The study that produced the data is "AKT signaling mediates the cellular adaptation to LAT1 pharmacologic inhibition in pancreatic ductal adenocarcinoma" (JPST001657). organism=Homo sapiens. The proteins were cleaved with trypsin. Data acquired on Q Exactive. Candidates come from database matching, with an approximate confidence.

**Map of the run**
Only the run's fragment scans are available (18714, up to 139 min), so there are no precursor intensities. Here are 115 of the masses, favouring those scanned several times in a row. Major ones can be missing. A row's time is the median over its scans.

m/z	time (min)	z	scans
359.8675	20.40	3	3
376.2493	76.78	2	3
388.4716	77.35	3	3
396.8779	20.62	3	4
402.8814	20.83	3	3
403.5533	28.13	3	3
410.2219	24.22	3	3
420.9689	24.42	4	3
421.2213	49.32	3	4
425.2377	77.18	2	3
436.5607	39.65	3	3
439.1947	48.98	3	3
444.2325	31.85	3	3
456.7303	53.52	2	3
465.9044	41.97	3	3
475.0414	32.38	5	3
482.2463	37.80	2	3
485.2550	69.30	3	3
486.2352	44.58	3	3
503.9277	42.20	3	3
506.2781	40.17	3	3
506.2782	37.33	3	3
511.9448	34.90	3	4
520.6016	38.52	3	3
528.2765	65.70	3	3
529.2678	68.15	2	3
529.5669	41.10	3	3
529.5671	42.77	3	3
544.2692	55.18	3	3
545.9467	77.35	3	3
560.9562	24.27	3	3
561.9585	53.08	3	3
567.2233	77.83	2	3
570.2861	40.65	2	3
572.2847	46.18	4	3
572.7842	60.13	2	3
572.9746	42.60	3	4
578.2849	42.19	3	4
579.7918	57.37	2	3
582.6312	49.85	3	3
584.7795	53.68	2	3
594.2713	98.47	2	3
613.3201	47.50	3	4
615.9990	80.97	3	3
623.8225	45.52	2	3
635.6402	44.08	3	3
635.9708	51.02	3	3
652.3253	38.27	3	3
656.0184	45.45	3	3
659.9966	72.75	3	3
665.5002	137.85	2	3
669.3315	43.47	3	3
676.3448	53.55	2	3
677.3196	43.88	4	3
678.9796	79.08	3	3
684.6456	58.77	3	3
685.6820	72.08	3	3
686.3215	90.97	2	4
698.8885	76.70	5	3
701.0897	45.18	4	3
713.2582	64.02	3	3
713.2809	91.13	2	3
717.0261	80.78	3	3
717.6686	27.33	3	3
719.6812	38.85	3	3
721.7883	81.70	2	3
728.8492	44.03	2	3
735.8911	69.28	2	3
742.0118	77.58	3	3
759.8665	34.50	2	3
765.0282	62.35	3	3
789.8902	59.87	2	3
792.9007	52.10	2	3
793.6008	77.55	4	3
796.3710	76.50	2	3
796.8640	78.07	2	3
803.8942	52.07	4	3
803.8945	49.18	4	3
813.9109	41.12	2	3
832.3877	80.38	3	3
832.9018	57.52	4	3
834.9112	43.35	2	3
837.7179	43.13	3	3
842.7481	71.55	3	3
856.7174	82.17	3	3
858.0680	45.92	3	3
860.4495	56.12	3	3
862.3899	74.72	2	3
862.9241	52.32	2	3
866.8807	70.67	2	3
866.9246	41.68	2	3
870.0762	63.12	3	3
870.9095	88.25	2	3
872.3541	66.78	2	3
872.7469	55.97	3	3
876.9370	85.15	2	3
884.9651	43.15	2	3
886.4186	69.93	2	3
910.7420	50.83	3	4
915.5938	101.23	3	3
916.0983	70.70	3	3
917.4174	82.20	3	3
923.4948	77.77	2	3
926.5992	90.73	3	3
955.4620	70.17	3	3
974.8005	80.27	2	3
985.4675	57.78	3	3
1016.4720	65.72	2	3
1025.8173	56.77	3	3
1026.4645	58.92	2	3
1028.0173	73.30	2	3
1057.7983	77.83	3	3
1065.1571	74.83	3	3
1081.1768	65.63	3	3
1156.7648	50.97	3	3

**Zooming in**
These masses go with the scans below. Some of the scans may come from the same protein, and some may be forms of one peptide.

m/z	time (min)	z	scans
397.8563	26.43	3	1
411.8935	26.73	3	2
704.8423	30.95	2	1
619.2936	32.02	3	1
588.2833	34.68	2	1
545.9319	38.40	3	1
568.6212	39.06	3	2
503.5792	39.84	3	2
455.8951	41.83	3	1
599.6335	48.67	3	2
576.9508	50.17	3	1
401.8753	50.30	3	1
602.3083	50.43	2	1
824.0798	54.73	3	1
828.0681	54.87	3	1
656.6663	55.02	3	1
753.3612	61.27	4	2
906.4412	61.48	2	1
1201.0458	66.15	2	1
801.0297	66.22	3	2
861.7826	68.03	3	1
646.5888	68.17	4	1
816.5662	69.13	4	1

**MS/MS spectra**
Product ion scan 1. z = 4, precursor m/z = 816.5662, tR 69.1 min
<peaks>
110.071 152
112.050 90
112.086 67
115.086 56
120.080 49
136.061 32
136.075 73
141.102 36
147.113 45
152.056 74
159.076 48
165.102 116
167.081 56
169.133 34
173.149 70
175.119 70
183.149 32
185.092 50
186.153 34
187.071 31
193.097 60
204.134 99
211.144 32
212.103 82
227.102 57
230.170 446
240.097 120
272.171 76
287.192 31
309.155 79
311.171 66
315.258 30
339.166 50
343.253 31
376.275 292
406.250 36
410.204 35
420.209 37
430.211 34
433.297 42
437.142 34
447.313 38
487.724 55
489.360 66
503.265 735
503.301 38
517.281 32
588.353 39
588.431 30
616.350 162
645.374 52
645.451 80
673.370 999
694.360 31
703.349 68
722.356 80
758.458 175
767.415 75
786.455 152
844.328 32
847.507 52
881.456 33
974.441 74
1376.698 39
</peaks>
What each peak is: none made
Peptide: no confident match

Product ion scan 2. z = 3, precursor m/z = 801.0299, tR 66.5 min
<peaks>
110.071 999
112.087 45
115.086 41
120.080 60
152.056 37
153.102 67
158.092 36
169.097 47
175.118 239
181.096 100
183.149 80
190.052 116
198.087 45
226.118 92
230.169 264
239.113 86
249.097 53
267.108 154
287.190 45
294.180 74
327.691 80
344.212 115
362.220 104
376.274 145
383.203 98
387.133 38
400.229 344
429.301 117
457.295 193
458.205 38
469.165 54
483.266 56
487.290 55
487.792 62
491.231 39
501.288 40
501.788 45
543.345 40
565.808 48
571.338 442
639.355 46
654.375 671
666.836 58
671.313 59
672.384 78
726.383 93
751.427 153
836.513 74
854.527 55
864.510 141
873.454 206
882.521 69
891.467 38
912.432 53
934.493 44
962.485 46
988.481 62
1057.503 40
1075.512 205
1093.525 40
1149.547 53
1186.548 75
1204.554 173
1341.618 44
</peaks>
What each peak is: 110.071 [immonium H]; 112.087 [immonium R-NH3]; 120.080 [immonium F]; 158.092 [y1-NH3]; 175.118 [y1]; 226.118 [internal PQ]; 230.169 [intact tag]; 239.113 [internal HE-CO]; 249.097 [internal HE-H2O]; 267.108 [internal HE]; 287.190 [b1]; 344.212 [b2]; 383.203 [y3-NH3]; 400.229 [y3]; 429.301 [a3]; 457.295 [b3]; 469.165 [internal HESD]; 483.266 [y4-H3PO4]; 501.288 [b8-H3PO4(2+)]; 501.788 [b8-H3PO4(2+) M+1]; 543.345 [a4]; 565.808 [b9-H3PO4(2+)]; 571.338 [b4]; 639.355 [y6-H3PO4]; 654.375 [b5-H3PO4]; 666.836 [b11-H3PO4(2+)]; 671.313 [y12-H3PO4(2+)]; 726.383 [y7-H3PO4]; 751.427 [b6-H3PO4]; 864.510 [b7-H3PO4]; 873.454 [y8-H3PO4]; 934.493 [a7]; 962.485 [b7]; 988.481 [y9-H3PO4]; 1075.512 [y10-H3PO4]; 1204.554 [y11-H3PO4]; 1341.618 [y12-H3PO4]
Peptide: [+229.1629]-GGLNT[+79.9663]PLHESDFSGVT[+79.9663]PQR (0.99)
From: Cell division cycle 5-like protein (CDC5L, Q99459)

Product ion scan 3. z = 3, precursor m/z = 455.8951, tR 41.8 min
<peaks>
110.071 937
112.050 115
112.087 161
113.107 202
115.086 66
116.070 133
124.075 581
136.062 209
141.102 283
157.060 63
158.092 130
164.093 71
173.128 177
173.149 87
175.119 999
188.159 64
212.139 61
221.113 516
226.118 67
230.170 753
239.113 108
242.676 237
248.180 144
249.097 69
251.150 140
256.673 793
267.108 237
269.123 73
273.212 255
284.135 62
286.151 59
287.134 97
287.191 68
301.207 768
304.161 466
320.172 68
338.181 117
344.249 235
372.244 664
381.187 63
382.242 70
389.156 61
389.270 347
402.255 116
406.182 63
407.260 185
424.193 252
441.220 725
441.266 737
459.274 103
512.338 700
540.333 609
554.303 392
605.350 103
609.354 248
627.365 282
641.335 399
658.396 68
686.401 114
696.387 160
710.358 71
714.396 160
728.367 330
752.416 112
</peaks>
What each peak is: 110.071 [immonium H]; 112.087 [immonium R-NH3]; 158.092 [y1-NH3]; 175.119 [y1]; 221.113 [y3(2+)]; 230.170 [intact tag]; 239.113 [internal HE-CO]; 249.097 [internal HE-H2O]; 251.150 [internal LH]; 267.108 [internal HE]; 273.212 [a1]; 286.151 [y2-H2O]; 287.134 [y2-NH3]; 301.207 [b1]; 304.161 [y2]; 320.172 [internal SLH-H2O]; 338.181 [internal SLH]; 344.249 [a2]; 372.244 [b2]; 424.193 [y3-NH3]; 441.220 [y3]; 441.266 [b3-H3PO4]; 540.333 [b4-H3PO4]; 554.303 [y4]; 627.365 [b5-H3PO4]; 641.335 [y5]; 710.358 [y6-H2O]; 714.396 [b6-H3PO4]; 728.367 [y6]
Peptide: [+229.1629]-AAS[+79.9663]VSSLHER (0.95)
From: Kinesin-like protein KIF1A (KIF1A, Q12756)

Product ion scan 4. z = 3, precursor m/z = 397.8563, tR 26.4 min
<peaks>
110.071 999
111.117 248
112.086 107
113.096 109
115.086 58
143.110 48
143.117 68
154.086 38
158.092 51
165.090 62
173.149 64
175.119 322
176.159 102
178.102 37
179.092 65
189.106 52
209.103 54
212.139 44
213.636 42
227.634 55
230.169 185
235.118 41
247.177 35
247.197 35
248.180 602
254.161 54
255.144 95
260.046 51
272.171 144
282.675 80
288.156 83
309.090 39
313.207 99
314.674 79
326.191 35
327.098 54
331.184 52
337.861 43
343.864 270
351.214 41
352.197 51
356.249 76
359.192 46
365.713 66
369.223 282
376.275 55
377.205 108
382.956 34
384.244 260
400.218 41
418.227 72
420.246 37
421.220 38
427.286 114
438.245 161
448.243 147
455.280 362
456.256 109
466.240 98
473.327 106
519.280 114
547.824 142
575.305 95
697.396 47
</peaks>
What each peak is: 110.071 [immonium H]; 112.086 [immonium R-NH3]; 158.092 [y1-NH3]; 175.119 [y1]; 230.169 [intact tag]; 254.161 [y2-H2O]; 255.144 [y2-NH3]; 272.171 [y2]; 288.156 [y5-H3PO4(2+)]; 351.214 [y3-H2O]; 352.197 [y3-NH3]; 359.192 [y7-H3PO4(2+)]; 369.223 [y3]; 377.205 [b1]; 384.244 [b2-CH4SO]; 420.246 [a2]; 438.245 [y4-H3PO4]; 448.243 [b2]; 455.280 [b3-CH4SO]; 519.280 [b3]; 575.305 [y5-H3PO4]
Peptide: [+229.1629]-M[+15.9949]AAHS[+79.9663]PPR (0.99)
From: Protein tweety homolog 2 (TTYH2, Q9BSA4)

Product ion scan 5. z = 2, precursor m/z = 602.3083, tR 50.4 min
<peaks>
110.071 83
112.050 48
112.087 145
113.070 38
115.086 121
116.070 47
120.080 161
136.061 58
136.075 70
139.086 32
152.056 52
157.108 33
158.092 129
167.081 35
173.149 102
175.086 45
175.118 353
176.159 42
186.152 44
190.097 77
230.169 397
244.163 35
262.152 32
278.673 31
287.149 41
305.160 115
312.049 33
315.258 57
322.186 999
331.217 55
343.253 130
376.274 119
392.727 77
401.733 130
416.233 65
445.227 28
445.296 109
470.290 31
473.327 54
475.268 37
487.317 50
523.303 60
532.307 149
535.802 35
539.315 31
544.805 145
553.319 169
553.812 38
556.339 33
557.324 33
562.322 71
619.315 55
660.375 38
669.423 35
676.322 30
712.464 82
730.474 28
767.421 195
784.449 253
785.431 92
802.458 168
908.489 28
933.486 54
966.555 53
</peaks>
What each peak is: 112.087 [immonium R-NH3]; 120.080 [immonium F]; 157.108 [y1-H2O]; 158.092 [y1-NH3]; 175.118 [y1]; 230.169 [intact tag]; 305.160 [y2-NH3]; 322.186 [y2]; 331.217 [b1]; 392.727 [b5-H3PO4(2+)]; 470.290 [b2-NH3]; 487.317 [b2]; 553.319 [p-H3PO4(2+)]; 556.339 [b3-H3PO4]; 619.315 [y5-H3PO4]; 669.423 [b4-H3PO4]; 784.449 [b5-H3PO4]
Peptide: [+229.1629]-TRS[+79.9663]LDFR (0.99)
From: Rabenosyn-5 (RBSN, Q9H1K0)

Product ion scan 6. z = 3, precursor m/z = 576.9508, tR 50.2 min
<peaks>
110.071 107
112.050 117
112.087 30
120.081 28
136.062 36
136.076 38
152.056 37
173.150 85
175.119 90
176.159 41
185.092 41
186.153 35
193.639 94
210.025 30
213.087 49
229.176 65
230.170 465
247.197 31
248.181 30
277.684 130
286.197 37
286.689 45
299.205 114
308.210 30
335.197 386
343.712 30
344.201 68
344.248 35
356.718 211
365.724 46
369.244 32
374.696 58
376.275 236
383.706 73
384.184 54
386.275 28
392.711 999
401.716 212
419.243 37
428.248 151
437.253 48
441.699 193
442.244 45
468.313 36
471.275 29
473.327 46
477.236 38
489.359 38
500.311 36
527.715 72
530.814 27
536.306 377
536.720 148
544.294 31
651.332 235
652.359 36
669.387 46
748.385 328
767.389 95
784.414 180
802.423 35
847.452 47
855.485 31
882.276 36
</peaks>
What each peak is: 112.087 [immonium R-NH3]; 185.092 [internal PD-CO]; 193.639 [b1(2+)]; 213.087 [internal PD]; 230.170 [intact tag]; 277.684 [b3-H3PO4(2+)]; 335.197 [b4-H3PO4(2+)]; 374.696 [y4(2+)]; 376.275 [y1]; 384.184 [b4(2+)]; 386.275 [b1]; 392.711 [b5-H3PO4(2+)]; 441.699 [b5(2+)]; 442.244 [b6-H3PO4(2+)]; 468.313 [b2-NH3]; 536.306 [y2]; 544.294 [p-H3PO4(3+)]; 651.332 [y3]; 669.387 [b4-H3PO4]; 748.385 [y4]; 784.414 [b5-H3PO4]; 847.452 [y5]
Peptide: [+229.1629]-RVS[+79.9663]DDVPDC[+57.0215]K[+229.1629] (0.99)
From: Integrator complex subunit 9 (INTS9, Q9NV88)

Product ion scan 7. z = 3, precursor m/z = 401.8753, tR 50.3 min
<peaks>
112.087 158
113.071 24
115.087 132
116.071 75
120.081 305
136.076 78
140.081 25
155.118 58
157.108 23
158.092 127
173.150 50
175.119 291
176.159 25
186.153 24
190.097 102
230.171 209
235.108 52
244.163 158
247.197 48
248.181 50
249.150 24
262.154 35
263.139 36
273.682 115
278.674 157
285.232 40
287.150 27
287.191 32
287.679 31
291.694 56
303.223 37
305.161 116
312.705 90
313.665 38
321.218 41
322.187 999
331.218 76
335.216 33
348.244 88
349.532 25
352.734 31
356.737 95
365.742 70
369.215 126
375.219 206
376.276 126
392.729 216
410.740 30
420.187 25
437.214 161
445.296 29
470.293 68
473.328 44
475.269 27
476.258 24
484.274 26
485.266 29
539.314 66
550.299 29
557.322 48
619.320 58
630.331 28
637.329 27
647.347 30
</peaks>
The same neutral mass as scan 5, in a different charge state and at about the same time. The peaks in common include scan 5's b1, y1 and y2.
What each peak is: 112.087 [immonium R-NH3]; 120.081 [immonium F]; 157.108 [y1-H2O]; 158.092 [y1-NH3]; 175.119 [y1]; 230.171 [intact tag]; 244.163 [b2(2+)]; 278.674 [b3-H3PO4(2+)]; 303.223 [a1]; 305.161 [y2-NH3]; 322.187 [y2]; 331.218 [b1]; 335.216 [b4-H3PO4(2+)]; 369.215 [p-H3PO4(3+)]; 392.729 [b5-H3PO4(2+)]; 420.187 [y3-NH3]; 437.214 [y3]; 470.293 [b2-NH3]; 550.299 [y4]; 619.320 [y5-H3PO4]
Peptide: [+229.1629]-TRS[+79.9663]LDFR (0.99)
From: Rabenosyn-5 (RBSN, Q9H1K0)

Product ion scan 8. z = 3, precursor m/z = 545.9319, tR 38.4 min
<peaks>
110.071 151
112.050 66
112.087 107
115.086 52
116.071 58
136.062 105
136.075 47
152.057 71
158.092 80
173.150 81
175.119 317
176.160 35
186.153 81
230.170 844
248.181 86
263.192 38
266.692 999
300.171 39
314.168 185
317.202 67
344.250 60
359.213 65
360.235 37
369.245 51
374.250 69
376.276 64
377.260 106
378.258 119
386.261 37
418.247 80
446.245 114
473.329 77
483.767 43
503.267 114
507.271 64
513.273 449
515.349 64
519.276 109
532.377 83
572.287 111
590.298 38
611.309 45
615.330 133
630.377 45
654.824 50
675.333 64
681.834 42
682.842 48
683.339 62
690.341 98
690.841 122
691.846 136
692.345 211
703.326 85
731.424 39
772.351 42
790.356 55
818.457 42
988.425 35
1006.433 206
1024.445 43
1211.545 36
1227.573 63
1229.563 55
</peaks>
What each peak is: 112.087 [immonium R-NH3]; 158.092 [y1-NH3]; 175.119 [y1]; 230.170 [intact tag]; 266.692 [y2(2+)]; 317.202 [b1]; 418.247 [y5(2+)]; 446.245 [b2]; 483.767 [y6(2+)]; 503.267 [b3]; 513.273 [p-H3PO4(3+)]; 515.349 [y2-NH3]; 532.377 [y2]; 572.287 [b4-H3PO4]; 611.309 [y9-H3PO4(2+)]; 630.377 [y3-NH3]; 703.326 [b5-H3PO4]; 731.424 [y4-NH3]; 790.356 [b6-H3PO4]; 818.457 [y5-NH3]; 1006.433 [b8-H3PO4]
Peptide: [+229.1629]-SEGS[+79.9663]MSTDK[+229.1629]R (0.98)
From: SAFB-like transcription modulator (SLTM, Q9NWH9)

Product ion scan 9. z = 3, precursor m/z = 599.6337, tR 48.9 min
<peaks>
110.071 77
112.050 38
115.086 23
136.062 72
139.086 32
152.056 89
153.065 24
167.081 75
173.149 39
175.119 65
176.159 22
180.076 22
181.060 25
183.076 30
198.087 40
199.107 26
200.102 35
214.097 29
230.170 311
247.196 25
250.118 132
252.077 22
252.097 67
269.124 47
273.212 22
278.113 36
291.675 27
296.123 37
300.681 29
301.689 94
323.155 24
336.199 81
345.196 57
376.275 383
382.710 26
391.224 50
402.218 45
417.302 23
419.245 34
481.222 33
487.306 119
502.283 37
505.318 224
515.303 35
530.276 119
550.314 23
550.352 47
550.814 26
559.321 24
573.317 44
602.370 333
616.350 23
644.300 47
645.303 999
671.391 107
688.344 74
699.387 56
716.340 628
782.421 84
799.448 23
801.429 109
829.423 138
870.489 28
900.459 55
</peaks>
What each peak is: 200.102 [internal AQ]; 230.170 [intact tag]; 301.689 [y3(2+)]; 336.199 [y4-H3PO4(2+)]; 345.196 [b1]; 376.275 [y1]; 402.218 [b2]; 487.306 [y2-H2O]; 502.283 [a3]; 505.318 [y2]; 530.276 [b3]; 602.370 [y3]; 645.303 [b4]; 671.391 [y4-H3PO4]; 688.344 [a5]; 716.340 [b5]; 799.448 [y5-H3PO4]; 801.429 [a6]; 829.423 [b6]; 870.489 [y6-H3PO4]; 900.459 [b7]
Peptide: [+229.1629]-DGQDAIAQS[+79.9663]PEK[+229.1629] (0.99)
From: SAFB-like transcription modulator (SLTM, Q9NWH9)

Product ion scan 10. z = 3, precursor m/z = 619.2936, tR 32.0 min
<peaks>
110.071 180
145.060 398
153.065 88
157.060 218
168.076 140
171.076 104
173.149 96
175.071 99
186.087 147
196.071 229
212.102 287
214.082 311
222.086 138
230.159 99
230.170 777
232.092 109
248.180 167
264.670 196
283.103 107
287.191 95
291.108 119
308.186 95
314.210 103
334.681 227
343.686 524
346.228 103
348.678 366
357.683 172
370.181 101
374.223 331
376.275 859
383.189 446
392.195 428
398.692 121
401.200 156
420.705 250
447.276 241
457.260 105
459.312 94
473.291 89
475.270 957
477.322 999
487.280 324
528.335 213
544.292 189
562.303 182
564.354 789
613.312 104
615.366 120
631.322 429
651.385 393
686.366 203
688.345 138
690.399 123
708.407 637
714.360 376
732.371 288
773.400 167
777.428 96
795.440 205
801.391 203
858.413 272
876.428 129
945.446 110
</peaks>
What each peak is: 145.060 [internal SG]; 157.060 [internal SS-H2O]; 175.071 [internal SS]; 214.082 [internal SGS-H2O]; 230.159 [y2-H2O(2+)]; 230.170 [intact tag]; 232.092 [internal SGS]; 287.191 [b1]; 346.228 [a2]; 374.223 [b2]; 376.275 [y1]; 447.276 [a3]; 457.260 [b3-H2O]; 459.312 [y2-H2O]; 475.270 [b3]; 477.322 [y2]; 544.292 [b4-H2O]; 562.303 [b4]; 564.354 [y3]; 631.322 [b5-H3PO4]; 651.385 [y4]; 690.399 [y5-H2O]; 708.407 [y5]; 732.371 [b6-H3PO4]; 777.428 [y6-H2O]; 795.440 [y6]; 876.428 [b8-H3PO4]
Peptide: [+229.1629]-GSTSS[+79.9663]TSGSSGSSTK[+229.1629] (0.60); or [+229.1629]-GSTSST[+79.9663]SGSSGSSTK[+229.1629] (0.15); or [+229.1629]-GSTSSTS[+79.9663]GSSGSSTK[+229.1629] (0.15)
From: SAFB-like transcription modulator (SLTM, Q9NWH9)

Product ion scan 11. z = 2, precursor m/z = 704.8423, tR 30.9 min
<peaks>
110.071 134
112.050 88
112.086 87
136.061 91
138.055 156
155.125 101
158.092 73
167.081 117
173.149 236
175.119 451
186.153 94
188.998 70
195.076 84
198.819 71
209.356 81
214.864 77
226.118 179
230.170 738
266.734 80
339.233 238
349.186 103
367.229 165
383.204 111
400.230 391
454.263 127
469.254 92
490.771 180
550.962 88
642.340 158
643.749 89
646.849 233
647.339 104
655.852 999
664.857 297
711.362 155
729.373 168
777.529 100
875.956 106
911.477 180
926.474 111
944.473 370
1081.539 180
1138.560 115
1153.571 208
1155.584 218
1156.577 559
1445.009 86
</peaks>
What each peak is: 110.071 [immonium H]; 112.086 [immonium R-NH3]; 158.092 [y1-NH3]; 175.119 [y1]; 226.118 [internal PQ]; 230.170 [intact tag]; 339.233 [a1]; 367.229 [b1]; 383.204 [y3-NH3]; 400.230 [y3]; 454.263 [b2]; 469.254 [y4-H3PO4]; 642.340 [b4]; 655.852 [p-H3PO4(2+)]; 711.362 [b5-H2O]; 729.373 [b5]; 911.477 [b7-H3PO4]; 944.473 [y9-H3PO4]
Peptide: [+229.1629]-HSTSSLS[+79.9663]PQR (0.98)
From: Histone-lysine N-methyltransferase 2A (KMT2A, Q03164)

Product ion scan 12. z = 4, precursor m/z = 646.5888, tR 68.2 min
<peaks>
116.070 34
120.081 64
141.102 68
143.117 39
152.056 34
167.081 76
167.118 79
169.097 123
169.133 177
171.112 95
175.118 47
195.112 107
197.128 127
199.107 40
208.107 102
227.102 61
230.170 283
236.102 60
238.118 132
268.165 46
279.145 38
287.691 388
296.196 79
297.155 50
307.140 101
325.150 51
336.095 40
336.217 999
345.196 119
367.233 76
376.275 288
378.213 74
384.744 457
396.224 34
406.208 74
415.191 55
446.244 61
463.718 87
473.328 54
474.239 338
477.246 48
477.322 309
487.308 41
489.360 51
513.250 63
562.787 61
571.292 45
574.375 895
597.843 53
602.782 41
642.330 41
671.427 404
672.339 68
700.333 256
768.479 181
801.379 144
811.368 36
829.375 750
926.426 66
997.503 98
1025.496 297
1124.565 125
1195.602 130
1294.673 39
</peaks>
What each peak is: 141.102 [internal PA-CO]; 143.117 [internal VA-CO]; 167.118 [internal PP-CO]; 169.097 [internal PA]; 169.133 [internal PV-CO]; 171.112 [internal VA]; 195.112 [internal PP]; 197.128 [internal PV]; 199.107 [internal PT]; 227.102 [internal EP]; 230.170 [intact tag]; 268.165 [internal PAV]; 287.691 [y3(2+)]; 296.196 [internal PVV]; 336.095 [internal S[+79.9663]PA]; 336.217 [y4(2+)]; 345.196 [b1]; 367.233 [internal PVVA]; 376.275 [y1]; 384.744 [y5(2+)]; 446.244 [a2]; 474.239 [b2]; 477.322 [y2]; 571.292 [b3]; 574.375 [y3]; 642.330 [p-NH3(4+)]; 671.427 [y4]; 672.339 [a4]; 700.333 [b4]; 768.479 [y5]; 801.379 [a5]; 811.368 [b5-H2O]; 829.375 [b5]; 926.426 [b6]; 997.503 [a7]; 1025.496 [b7]; 1124.565 [b8]; 1195.602 [b9]; 1294.673 [b10]
Peptide: [+229.1629]-DEPEEPVVAVSS[+79.9663]PAVPPPTK[+229.1629] (0.80); or [+229.1629]-DEPEEPVVAVS[+79.9663]SPAVPPPTK[+229.1629] (0.20)
From: Bromodomain-containing protein 4 (BRD4, O60885)

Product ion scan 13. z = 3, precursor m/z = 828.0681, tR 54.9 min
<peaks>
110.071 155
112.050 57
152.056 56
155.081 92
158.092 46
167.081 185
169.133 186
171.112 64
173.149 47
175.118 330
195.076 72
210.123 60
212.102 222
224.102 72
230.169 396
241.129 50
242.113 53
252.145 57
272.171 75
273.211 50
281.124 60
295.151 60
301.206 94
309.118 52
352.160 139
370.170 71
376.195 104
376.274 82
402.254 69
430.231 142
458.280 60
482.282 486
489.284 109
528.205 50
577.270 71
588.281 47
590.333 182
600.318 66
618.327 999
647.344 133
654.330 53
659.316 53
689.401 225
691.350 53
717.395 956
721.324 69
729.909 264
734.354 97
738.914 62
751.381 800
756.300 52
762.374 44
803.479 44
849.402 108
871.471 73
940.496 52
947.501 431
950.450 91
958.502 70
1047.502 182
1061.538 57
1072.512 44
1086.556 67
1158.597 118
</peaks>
What each peak is: 110.071 [immonium H]; 155.081 [internal PG]; 158.092 [y1-NH3]; 171.112 [internal GL]; 175.118 [y1]; 212.102 [internal PN]; 224.102 [internal PGS-H2O]; 230.169 [intact tag]; 242.113 [internal PGS]; 273.211 [a1]; 295.151 [y2-NH3]; 301.206 [b1]; 370.170 [internal PGSQ]; 376.195 [y7(2+)]; 402.254 [b2]; 482.282 [y4]; 489.284 [b3]; 577.270 [internal PGDGLH]; 590.333 [a4]; 600.318 [b4-H2O]; 618.327 [b4]; 654.330 [y6]; 689.401 [a5]; 717.395 [b5]; 734.354 [y7-NH3]; 751.381 [y7]; 871.471 [b7]; 940.496 [b8-H2O]; 947.501 [y9]; 958.502 [b8]; 1061.538 [y10]; 1086.556 [b9]; 1158.597 [y11]
Peptide: [+229.1629]-ATSEVPGSQAS[+79.9663]PNPVPGDGLHR (0.99)
From: Target of EGR1 protein 1 (TOE1, Q96GM8)

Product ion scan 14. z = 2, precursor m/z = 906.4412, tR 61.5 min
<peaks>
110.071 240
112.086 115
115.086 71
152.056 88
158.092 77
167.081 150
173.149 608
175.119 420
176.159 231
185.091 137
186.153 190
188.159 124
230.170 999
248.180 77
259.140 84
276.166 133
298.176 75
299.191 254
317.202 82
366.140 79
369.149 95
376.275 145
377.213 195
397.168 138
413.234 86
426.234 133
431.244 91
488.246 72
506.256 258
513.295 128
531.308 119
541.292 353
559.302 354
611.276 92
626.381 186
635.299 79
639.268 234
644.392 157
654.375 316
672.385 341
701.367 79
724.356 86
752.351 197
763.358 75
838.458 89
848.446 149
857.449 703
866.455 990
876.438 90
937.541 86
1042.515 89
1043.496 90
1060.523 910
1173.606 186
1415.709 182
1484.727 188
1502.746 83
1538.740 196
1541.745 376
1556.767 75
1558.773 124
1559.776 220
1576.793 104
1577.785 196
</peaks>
What each peak is: 112.086 [immonium R-NH3]; 158.092 [y1-NH3]; 175.119 [y1]; 230.170 [intact tag]; 259.140 [y2-NH3]; 276.166 [y2]; 298.176 [internal LPS]; 377.213 [y3]; 397.168 [b1]; 413.234 [b3-H3PO4]; 426.234 [internal QLPS]; 488.246 [y4-H2O]; 506.256 [y4]; 541.292 [b4-H3PO4]; 611.276 [a4]; 635.299 [y5]; 639.268 [b4]; 654.375 [b5-H3PO4]; 724.356 [a5]; 752.351 [b5]; 763.358 [y6]; 838.458 [b7-H3PO4]; 857.449 [p-H3PO4(2+)]; 876.438 [y7]; 1042.515 [y9-H2O]; 1043.496 [y9-NH3]; 1060.523 [y9]; 1173.606 [y10]; 1415.709 [y13]
Peptide: [+229.1629]-S[+79.9663]GGQLPSLQEETTR (0.99)
From: Protein FAM171A1 (FAM171A1, Q5VUB5)

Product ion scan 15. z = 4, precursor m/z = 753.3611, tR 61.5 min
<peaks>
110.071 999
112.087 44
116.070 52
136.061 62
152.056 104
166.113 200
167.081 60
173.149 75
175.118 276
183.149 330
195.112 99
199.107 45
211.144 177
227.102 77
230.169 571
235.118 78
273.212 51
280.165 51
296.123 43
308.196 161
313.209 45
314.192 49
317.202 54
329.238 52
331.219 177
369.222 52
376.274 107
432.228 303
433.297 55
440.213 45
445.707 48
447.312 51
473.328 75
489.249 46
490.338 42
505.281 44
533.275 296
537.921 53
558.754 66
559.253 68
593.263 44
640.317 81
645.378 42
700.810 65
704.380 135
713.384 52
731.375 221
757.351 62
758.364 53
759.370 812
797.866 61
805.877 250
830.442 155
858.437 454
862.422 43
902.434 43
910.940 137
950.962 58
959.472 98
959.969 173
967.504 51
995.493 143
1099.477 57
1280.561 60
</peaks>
What each peak is: 110.071 [immonium H]; 112.087 [immonium R-NH3]; 166.113 [y2(2+)]; 175.118 [y1]; 183.149 [internal PL-CO]; 195.112 [internal PP]; 199.107 [internal TP]; 211.144 [internal PL]; 227.102 [internal PE]; 230.169 [intact tag]; 235.118 [internal HP]; 308.196 [internal PPL]; 313.209 [y2-H2O]; 314.192 [y2-NH3]; 317.202 [b1]; 331.219 [y2]; 432.228 [b2]; 445.707 [y7(2+)]; 489.249 [b7-H2O(2+)]; 505.281 [a3]; 533.275 [b3]; 558.754 [y9(2+)]; 559.253 [y9(2+) M+1]; 593.263 [y10-H3PO4(2+)]; 700.810 [y12-H3PO4(2+)]; 731.375 [a5]; 757.351 [y13-H3PO4(2+)]; 759.370 [b5]; 805.877 [y14-H3PO4(2+)]; 830.442 [a6]; 858.437 [b6]; 862.422 [y15-H3PO4(2+)]; 910.940 [y16-H3PO4(2+)]; 959.472 [y17-H3PO4(2+)]; 959.969 [y17-H3PO4(2+) M+1]; 967.504 [a7]; 995.493 [b7]; 1099.477 [y9-NH3]
Peptide: [+229.1629]-SDTPEVHPPLPISQS[+79.9663]PENESNDRR (0.95)
From: Histone-lysine N-methyltransferase 2A (KMT2A, Q03164)

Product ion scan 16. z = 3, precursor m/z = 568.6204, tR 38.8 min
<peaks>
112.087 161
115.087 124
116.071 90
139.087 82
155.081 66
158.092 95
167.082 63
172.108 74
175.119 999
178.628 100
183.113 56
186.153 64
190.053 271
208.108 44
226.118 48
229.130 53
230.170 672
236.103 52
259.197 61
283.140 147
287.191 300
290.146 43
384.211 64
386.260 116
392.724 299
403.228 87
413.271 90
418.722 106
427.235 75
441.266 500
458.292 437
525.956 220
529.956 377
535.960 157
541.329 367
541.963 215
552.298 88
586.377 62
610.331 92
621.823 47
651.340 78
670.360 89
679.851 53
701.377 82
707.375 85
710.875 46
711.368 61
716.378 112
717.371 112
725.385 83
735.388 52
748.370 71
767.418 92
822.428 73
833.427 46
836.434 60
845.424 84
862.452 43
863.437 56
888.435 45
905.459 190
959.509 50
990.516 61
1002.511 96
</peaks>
What each peak is: 112.087 [immonium R-NH3]; 155.081 [internal PG]; 158.092 [y1-NH3]; 175.119 [y1]; 226.118 [internal QP]; 230.170 [intact tag]; 259.197 [a1]; 283.140 [internal PGQ]; 287.191 [b1]; 290.146 [y2]; 384.211 [y6-NH3(2+)]; 392.724 [y6(2+)]; 403.228 [y3]; 413.271 [a3]; 427.235 [y7-H3PO4(2+)]; 441.266 [b3]; 535.960 [p-H3PO4(3+)]; 552.298 [b4-NH3]; 610.331 [internal PQRLD]; 670.360 [y5-NH3]; 716.378 [b12-H3PO4(2+)]; 767.418 [y6-NH3]; 822.428 [b7-H3PO4]
Peptide: [+229.1629]-GPGQPSS[+79.9663]PQRLDR (0.90); or [+229.1629]-GPGQPS[+79.9663]SPQRLDR (0.10)
From: CD2 antigen cytoplasmic tail-binding protein 2 (CD2BP2, O95400)

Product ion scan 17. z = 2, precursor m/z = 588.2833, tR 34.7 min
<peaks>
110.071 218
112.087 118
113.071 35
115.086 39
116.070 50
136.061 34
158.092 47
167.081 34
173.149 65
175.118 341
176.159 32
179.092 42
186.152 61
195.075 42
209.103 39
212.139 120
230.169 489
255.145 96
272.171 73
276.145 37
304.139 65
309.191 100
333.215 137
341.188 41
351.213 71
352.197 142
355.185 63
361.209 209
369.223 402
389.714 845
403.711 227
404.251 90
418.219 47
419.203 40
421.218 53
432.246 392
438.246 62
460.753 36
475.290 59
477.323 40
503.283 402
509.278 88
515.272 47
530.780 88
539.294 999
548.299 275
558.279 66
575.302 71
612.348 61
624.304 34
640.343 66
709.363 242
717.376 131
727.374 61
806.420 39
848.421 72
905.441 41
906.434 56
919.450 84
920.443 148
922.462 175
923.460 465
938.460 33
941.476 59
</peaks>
Compared with scan 4, the neutral mass is about 16.00 Da lighter. Shared peaks include that scan's y1, y2 and y3. Moved by the same mass: that scan's b1 to 361.209, b2 to 432.246, b3 to 503.283.
What each peak is: 110.071 [immonium H]; 112.087 [immonium R-NH3]; 158.092 [y1-NH3]; 175.118 [y1]; 209.103 [internal AH]; 230.169 [intact tag]; 255.145 [y2-NH3]; 272.171 [y2]; 333.215 [a1]; 351.213 [y3-H2O]; 352.197 [y3-NH3]; 355.185 [b5-H3PO4(2+)]; 361.209 [b1]; 369.223 [y3]; 403.711 [b6-H3PO4(2+)]; 404.251 [a2]; 432.246 [b2]; 438.246 [y4-H3PO4]; 475.290 [a3]; 503.283 [b3]; 539.294 [p-H3PO4(2+)]; 575.302 [y5-H3PO4]; 612.348 [a4]; 640.343 [b4]; 709.363 [b5-H3PO4]; 717.376 [y7-H3PO4]; 806.420 [b6-H3PO4]
Peptide: [+229.1629]-MAAHS[+79.9663]PPR (0.99)
From: Protein tweety homolog 2 (TTYH2, Q9BSA4)

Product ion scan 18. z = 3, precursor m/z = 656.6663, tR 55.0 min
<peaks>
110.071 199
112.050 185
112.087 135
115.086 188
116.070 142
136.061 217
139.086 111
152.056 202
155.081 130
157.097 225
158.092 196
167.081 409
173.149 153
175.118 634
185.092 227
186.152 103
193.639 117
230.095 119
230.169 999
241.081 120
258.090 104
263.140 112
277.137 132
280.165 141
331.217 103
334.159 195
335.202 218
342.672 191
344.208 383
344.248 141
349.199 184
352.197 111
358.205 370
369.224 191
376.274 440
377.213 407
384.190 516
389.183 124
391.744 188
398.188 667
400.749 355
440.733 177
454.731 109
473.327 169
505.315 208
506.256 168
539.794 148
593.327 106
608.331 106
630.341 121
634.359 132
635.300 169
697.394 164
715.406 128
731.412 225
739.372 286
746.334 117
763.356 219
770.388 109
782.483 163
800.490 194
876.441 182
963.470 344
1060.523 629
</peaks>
Relative to scan 14, the neutral mass is about 156.11 Da heavier. Recurring here: scan 14's y1, y3, y4, y5, y6, y7 and y9.
What each peak is: 112.087 [immonium R-NH3]; 158.092 [y1-NH3]; 175.118 [y1]; 193.639 [b1(2+)]; 230.169 [intact tag]; 277.137 [b2(2+)]; 334.159 [b4(2+)]; 349.199 [b5-H3PO4(2+)]; 377.213 [y3]; 389.183 [b5-H2O(2+)]; 398.188 [b5(2+)]; 454.731 [b6(2+)]; 506.256 [y4]; 635.300 [y5]; 697.394 [b5-H3PO4]; 746.334 [y6-NH3]; 763.356 [y6]; 876.441 [y7]; 963.470 [y8]; 1060.523 [y9]
Peptide: [+229.1629]-RS[+79.9663]GGQLPSLQEETTR (0.99)
From: Protein FAM171A1 (FAM171A1, Q5VUB5)

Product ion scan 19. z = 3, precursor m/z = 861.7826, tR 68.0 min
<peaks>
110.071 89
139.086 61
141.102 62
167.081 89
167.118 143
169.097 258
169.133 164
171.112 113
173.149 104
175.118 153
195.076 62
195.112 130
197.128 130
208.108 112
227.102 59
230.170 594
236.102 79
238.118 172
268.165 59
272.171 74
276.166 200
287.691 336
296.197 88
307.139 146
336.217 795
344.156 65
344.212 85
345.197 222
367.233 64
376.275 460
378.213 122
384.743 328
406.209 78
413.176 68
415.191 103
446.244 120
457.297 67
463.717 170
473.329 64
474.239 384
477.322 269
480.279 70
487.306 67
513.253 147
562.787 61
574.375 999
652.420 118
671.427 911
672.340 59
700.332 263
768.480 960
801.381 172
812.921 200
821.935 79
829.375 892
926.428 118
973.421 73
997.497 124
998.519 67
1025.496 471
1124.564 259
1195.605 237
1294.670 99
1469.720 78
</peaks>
What each peak is: 141.102 [internal PA-CO]; 167.118 [internal PP-CO]; 169.097 [internal PA]; 169.133 [internal PV-CO]; 171.112 [internal VA]; 195.112 [internal PP]; 197.128 [internal PV]; 227.102 [internal EP]; 230.170 [intact tag]; 268.165 [internal PAV]; 287.691 [y3(2+)]; 296.197 [internal PVV]; 336.217 [y4(2+)]; 345.197 [b1]; 367.233 [internal PVVA]; 376.275 [y1]; 384.743 [y5(2+)]; 446.244 [a2]; 474.239 [b2]; 477.322 [y2]; 574.375 [y3]; 671.427 [y4]; 672.340 [a4]; 700.332 [b4]; 768.480 [y5]; 801.381 [a5]; 829.375 [b5]; 926.428 [b6]; 997.497 [a7]; 998.519 [y17-NH3(2+)]; 1025.496 [b7]; 1124.564 [b8]; 1195.605 [b9]; 1294.670 [b10]
Peptide: [+229.1629]-DEPEEPVVAVSS[+79.9663]PAVPPPTK[+229.1629] (0.80); or [+229.1629]-DEPEEPVVAVS[+79.9663]SPAVPPPTK[+229.1629] (0.15)
From: Bromodomain-containing protein 4 (BRD4, O60885)

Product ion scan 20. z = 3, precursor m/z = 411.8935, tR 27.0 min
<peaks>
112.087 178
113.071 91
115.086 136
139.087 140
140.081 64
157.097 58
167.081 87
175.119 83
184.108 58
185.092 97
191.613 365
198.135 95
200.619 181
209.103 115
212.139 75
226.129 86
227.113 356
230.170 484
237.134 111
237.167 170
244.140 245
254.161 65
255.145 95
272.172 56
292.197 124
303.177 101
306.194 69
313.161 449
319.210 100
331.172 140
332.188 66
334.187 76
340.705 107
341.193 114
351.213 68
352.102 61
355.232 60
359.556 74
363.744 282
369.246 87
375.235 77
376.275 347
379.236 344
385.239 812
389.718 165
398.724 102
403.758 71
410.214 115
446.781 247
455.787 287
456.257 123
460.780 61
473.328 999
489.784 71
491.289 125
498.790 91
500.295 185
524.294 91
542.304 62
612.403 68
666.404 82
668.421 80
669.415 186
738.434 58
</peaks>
What each peak is: 112.087 [immonium R-NH3]; 157.097 [a2]; 167.081 [b2-H2O]; 175.119 [y1]; 185.092 [b2]; 230.170 [intact tag]; 254.161 [y2-H2O]; 255.145 [y2-NH3]; 272.172 [y2]; 351.213 [y3-H2O]; 355.232 [y4-NH3(2+)]; 363.744 [y4(2+)]; 379.236 [p-H3PO4(3+)]; 410.214 [b4-H3PO4]
Peptide: [+42.0106]-AAS[+79.9663]RK[+229.1629]PPR (0.50)
From: Isoform 3 of Xaa-Pro aminopeptidase 1 (XPNPEP1, Q9NQW7-3), if the peptide is right

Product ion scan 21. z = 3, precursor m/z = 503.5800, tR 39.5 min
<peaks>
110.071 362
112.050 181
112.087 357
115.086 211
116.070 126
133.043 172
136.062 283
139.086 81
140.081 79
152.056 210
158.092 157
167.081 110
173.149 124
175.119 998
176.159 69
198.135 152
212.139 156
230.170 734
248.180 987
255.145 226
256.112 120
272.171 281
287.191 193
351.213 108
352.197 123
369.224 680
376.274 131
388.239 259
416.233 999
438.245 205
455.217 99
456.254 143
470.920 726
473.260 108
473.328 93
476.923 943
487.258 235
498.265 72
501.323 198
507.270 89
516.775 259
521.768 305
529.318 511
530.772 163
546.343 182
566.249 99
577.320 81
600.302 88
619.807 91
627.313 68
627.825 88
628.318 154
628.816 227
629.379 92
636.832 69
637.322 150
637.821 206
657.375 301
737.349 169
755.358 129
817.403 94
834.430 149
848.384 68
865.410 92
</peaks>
What each peak is: 112.087 [immonium R-NH3]; 133.043 [immonium C(cam)]; 158.092 [y1-NH3]; 175.119 [y1]; 230.170 [intact tag]; 255.145 [y2-NH3]; 272.171 [y2]; 287.191 [b1]; 351.213 [y3-H2O]; 352.197 [y3-NH3]; 369.224 [y3]; 388.239 [a2]; 416.233 [b2]; 438.245 [y4-H3PO4]; 470.920 [p-H3PO4(3+)]; 487.258 [b6(2+)]; 498.265 [y8-H3PO4(2+)]; 501.323 [a3]; 521.768 [b7-H3PO4(2+)]; 529.318 [b3]; 629.379 [a4]; 657.375 [b4]; 817.403 [b5]
Peptide: [+229.1629]-GELQC[+57.0215]RS[+79.9663]PPR (0.99)
From: TBC1 domain family member 10A (TBC1D10A, Q9BXI6)

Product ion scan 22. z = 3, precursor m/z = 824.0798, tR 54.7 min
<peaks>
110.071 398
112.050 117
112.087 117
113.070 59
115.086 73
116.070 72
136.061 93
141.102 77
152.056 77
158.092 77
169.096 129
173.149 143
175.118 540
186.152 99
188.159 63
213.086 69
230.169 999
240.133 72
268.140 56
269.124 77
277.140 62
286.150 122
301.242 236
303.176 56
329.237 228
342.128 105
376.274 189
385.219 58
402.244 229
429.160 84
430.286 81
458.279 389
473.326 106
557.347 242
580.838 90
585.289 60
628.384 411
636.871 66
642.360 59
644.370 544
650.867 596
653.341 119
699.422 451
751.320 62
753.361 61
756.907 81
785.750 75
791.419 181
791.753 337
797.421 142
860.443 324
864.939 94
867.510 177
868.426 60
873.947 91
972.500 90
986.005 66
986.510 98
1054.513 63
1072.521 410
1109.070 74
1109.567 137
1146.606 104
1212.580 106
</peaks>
What each peak is: 110.071 [immonium H]; 112.087 [immonium R-NH3]; 141.102 [internal AP-CO]; 158.092 [y1-NH3]; 169.096 [internal AP]; 175.118 [y1]; 213.086 [internal PD]; 230.169 [intact tag]; 240.133 [internal AAP]; 286.150 [y2-NH3]; 301.242 [a1]; 303.176 [y2]; 329.237 [b1]; 385.219 [y3-NH3]; 402.244 [y3]; 429.160 [internal PDTD]; 430.286 [a2]; 458.279 [b2]; 557.347 [b3]; 580.838 [b9(2+)]; 628.384 [b4]; 644.370 [y5]; 650.867 [b11-H3PO4(2+)]; 699.422 [b5]; 756.907 [b13-H3PO4(2+)]; 791.419 [p-H3PO4(3+)]; 791.753 [p-H3PO4(3+) M+1]; 860.443 [y7]; 864.939 [b15-H3PO4(2+)]; 867.510 [b7]; 986.005 [b17-H3PO4(2+)]; 986.510 [b17-H3PO4(2+) M+1]; 1054.513 [y9-H2O]; 1072.521 [y9]; 1212.580 [y11-H3PO4]
Peptide: [+229.1629]-VEVAAPAHRGT[+79.9663]PDTDLEVQR (0.99)
From: Ataxin-1-like (ATXN1L, P0C7T5)

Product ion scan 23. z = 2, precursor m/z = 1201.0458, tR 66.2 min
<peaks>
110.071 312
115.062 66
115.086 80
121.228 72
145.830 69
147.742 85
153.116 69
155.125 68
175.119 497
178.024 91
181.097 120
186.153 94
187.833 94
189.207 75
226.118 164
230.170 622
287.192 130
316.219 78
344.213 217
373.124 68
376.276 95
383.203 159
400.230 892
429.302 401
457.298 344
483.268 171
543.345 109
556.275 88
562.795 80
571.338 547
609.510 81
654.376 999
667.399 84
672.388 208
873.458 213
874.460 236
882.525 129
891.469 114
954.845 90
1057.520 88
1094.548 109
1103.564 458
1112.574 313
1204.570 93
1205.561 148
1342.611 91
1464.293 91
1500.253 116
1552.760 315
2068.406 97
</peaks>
Same neutral mass as scan 2, in a different charge state and at about the same time. A modification may sit on another residue here, which would move the fragments between the two sites. Shared peaks include scan 2's b1, b2, b3, b4, y1 and y3.
What each peak is: 110.071 [immonium H]; 175.119 [y1]; 226.118 [internal PQ]; 230.170 [intact tag]; 287.192 [b1]; 316.219 [a2]; 344.213 [b2]; 383.203 [y3-NH3]; 400.230 [y3]; 429.302 [a3]; 457.298 [b3]; 483.268 [y4-H3PO4]; 543.345 [a4]; 571.338 [b4]; 654.376 [b5-H2O]; 672.388 [b5]; 873.458 [y8-H3PO4]; 874.460 [y8-H3PO4 M+1]; 882.525 [b7]
Peptide: [+229.1629]-GGLNTPLHES[+79.9663]DFSGVT[+79.9663]PQR (0.98)
From: Cell division cycle 5-like protein (CDC5L, Q99459)

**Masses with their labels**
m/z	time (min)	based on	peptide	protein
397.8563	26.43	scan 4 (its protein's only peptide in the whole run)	[+229.1629]-M[+15.9949]AAHS[+79.9663]PPR	TTYH2 (rests on one peptide)
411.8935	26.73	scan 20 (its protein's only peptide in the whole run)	[+42.0106]-AAS[+79.9663]RK[+229.1629]PPR (uncertain)	XPNPEP1, if the peptide is right (rests on one peptide)
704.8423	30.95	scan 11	[+229.1629]-HSTSSLS[+79.9663]PQR	KMT2A
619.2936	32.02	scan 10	[+229.1629]-GSTSS[+79.9663]TSGSSGSSTK[+229.1629] (site uncertain)	SLTM
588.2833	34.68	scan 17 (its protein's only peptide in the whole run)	[+229.1629]-MAAHS[+79.9663]PPR	TTYH2 (rests on one peptide)
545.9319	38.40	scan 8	[+229.1629]-SEGS[+79.9663]MSTDK[+229.1629]R	SLTM
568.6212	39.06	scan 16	[+229.1629]-GPGQPSS[+79.9663]PQRLDR (site uncertain)	CD2BP2
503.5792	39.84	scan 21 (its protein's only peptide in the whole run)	[+229.1629]-GELQC[+57.0215]RS[+79.9663]PPR	TBC1D10A (rests on one peptide)
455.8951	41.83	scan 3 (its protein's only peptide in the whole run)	[+229.1629]-AAS[+79.9663]VSSLHER	KIF1A (rests on one peptide)
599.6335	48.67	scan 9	[+229.1629]-DGQDAIAQS[+79.9663]PEK[+229.1629]	SLTM
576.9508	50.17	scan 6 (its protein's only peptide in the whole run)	[+229.1629]-RVS[+79.9663]DDVPDC[+57.0215]K[+229.1629]	INTS9 (rests on one peptide)
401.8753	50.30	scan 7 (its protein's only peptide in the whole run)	[+229.1629]-TRS[+79.9663]LDFR	RBSN (rests on one peptide)
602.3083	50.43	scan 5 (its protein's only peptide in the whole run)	[+229.1629]-TRS[+79.9663]LDFR	RBSN (rests on one peptide)
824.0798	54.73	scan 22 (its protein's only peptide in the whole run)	[+229.1629]-VEVAAPAHRGT[+79.9663]PDTDLEVQR	ATXN1L (rests on one peptide)
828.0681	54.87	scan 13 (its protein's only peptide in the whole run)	[+229.1629]-ATSEVPGSQAS[+79.9663]PNPVPGDGLHR	TOE1 (rests on one peptide)
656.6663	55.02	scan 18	[+229.1629]-RS[+79.9663]GGQLPSLQEETTR	FAM171A1
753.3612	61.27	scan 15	[+229.1629]-SDTPEVHPPLPISQS[+79.9663]PENESNDRR	KMT2A
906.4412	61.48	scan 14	[+229.1629]-S[+79.9663]GGQLPSLQEETTR	FAM171A1
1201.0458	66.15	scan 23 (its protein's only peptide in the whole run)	[+229.1629]-GGLNTPLHES[+79.9663]DFSGVT[+79.9663]PQR	CDC5L (rests on one peptide)
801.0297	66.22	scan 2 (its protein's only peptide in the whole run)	[+229.1629]-GGLNT[+79.9663]PLHESDFSGVT[+79.9663]PQR	CDC5L (rests on one peptide)
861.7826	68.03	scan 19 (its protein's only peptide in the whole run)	[+229.1629]-DEPEEPVVAVSS[+79.9663]PAVPPPTK[+229.1629] (site uncertain)	BRD4 (rests on one peptide)
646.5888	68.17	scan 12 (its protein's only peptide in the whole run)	[+229.1629]-DEPEEPVVAVSS[+79.9663]PAVPPPTK[+229.1629] (site uncertain)	BRD4 (rests on one peptide)
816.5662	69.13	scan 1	unknown	-

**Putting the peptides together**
- Scans 8, 9 and 10: 3 peptides of SAFB-like transcription modulator (SLTM, Q9NWH9). These scans cover residues 281-292, 370-384 and 885-894 of its 1034 residues.
- Scans 11 and 15: 2 peptides of Histone-lysine N-methyltransferase 2A (KMT2A, Q03164). These scans cover residues 504-527 and 2195-2204 of its 3969 residues.
- Scans 14 and 18: 2 peptides of Protein FAM171A1 (FAM171A1, Q5VUB5). These scans cover residues 823-837 of its 890 residues.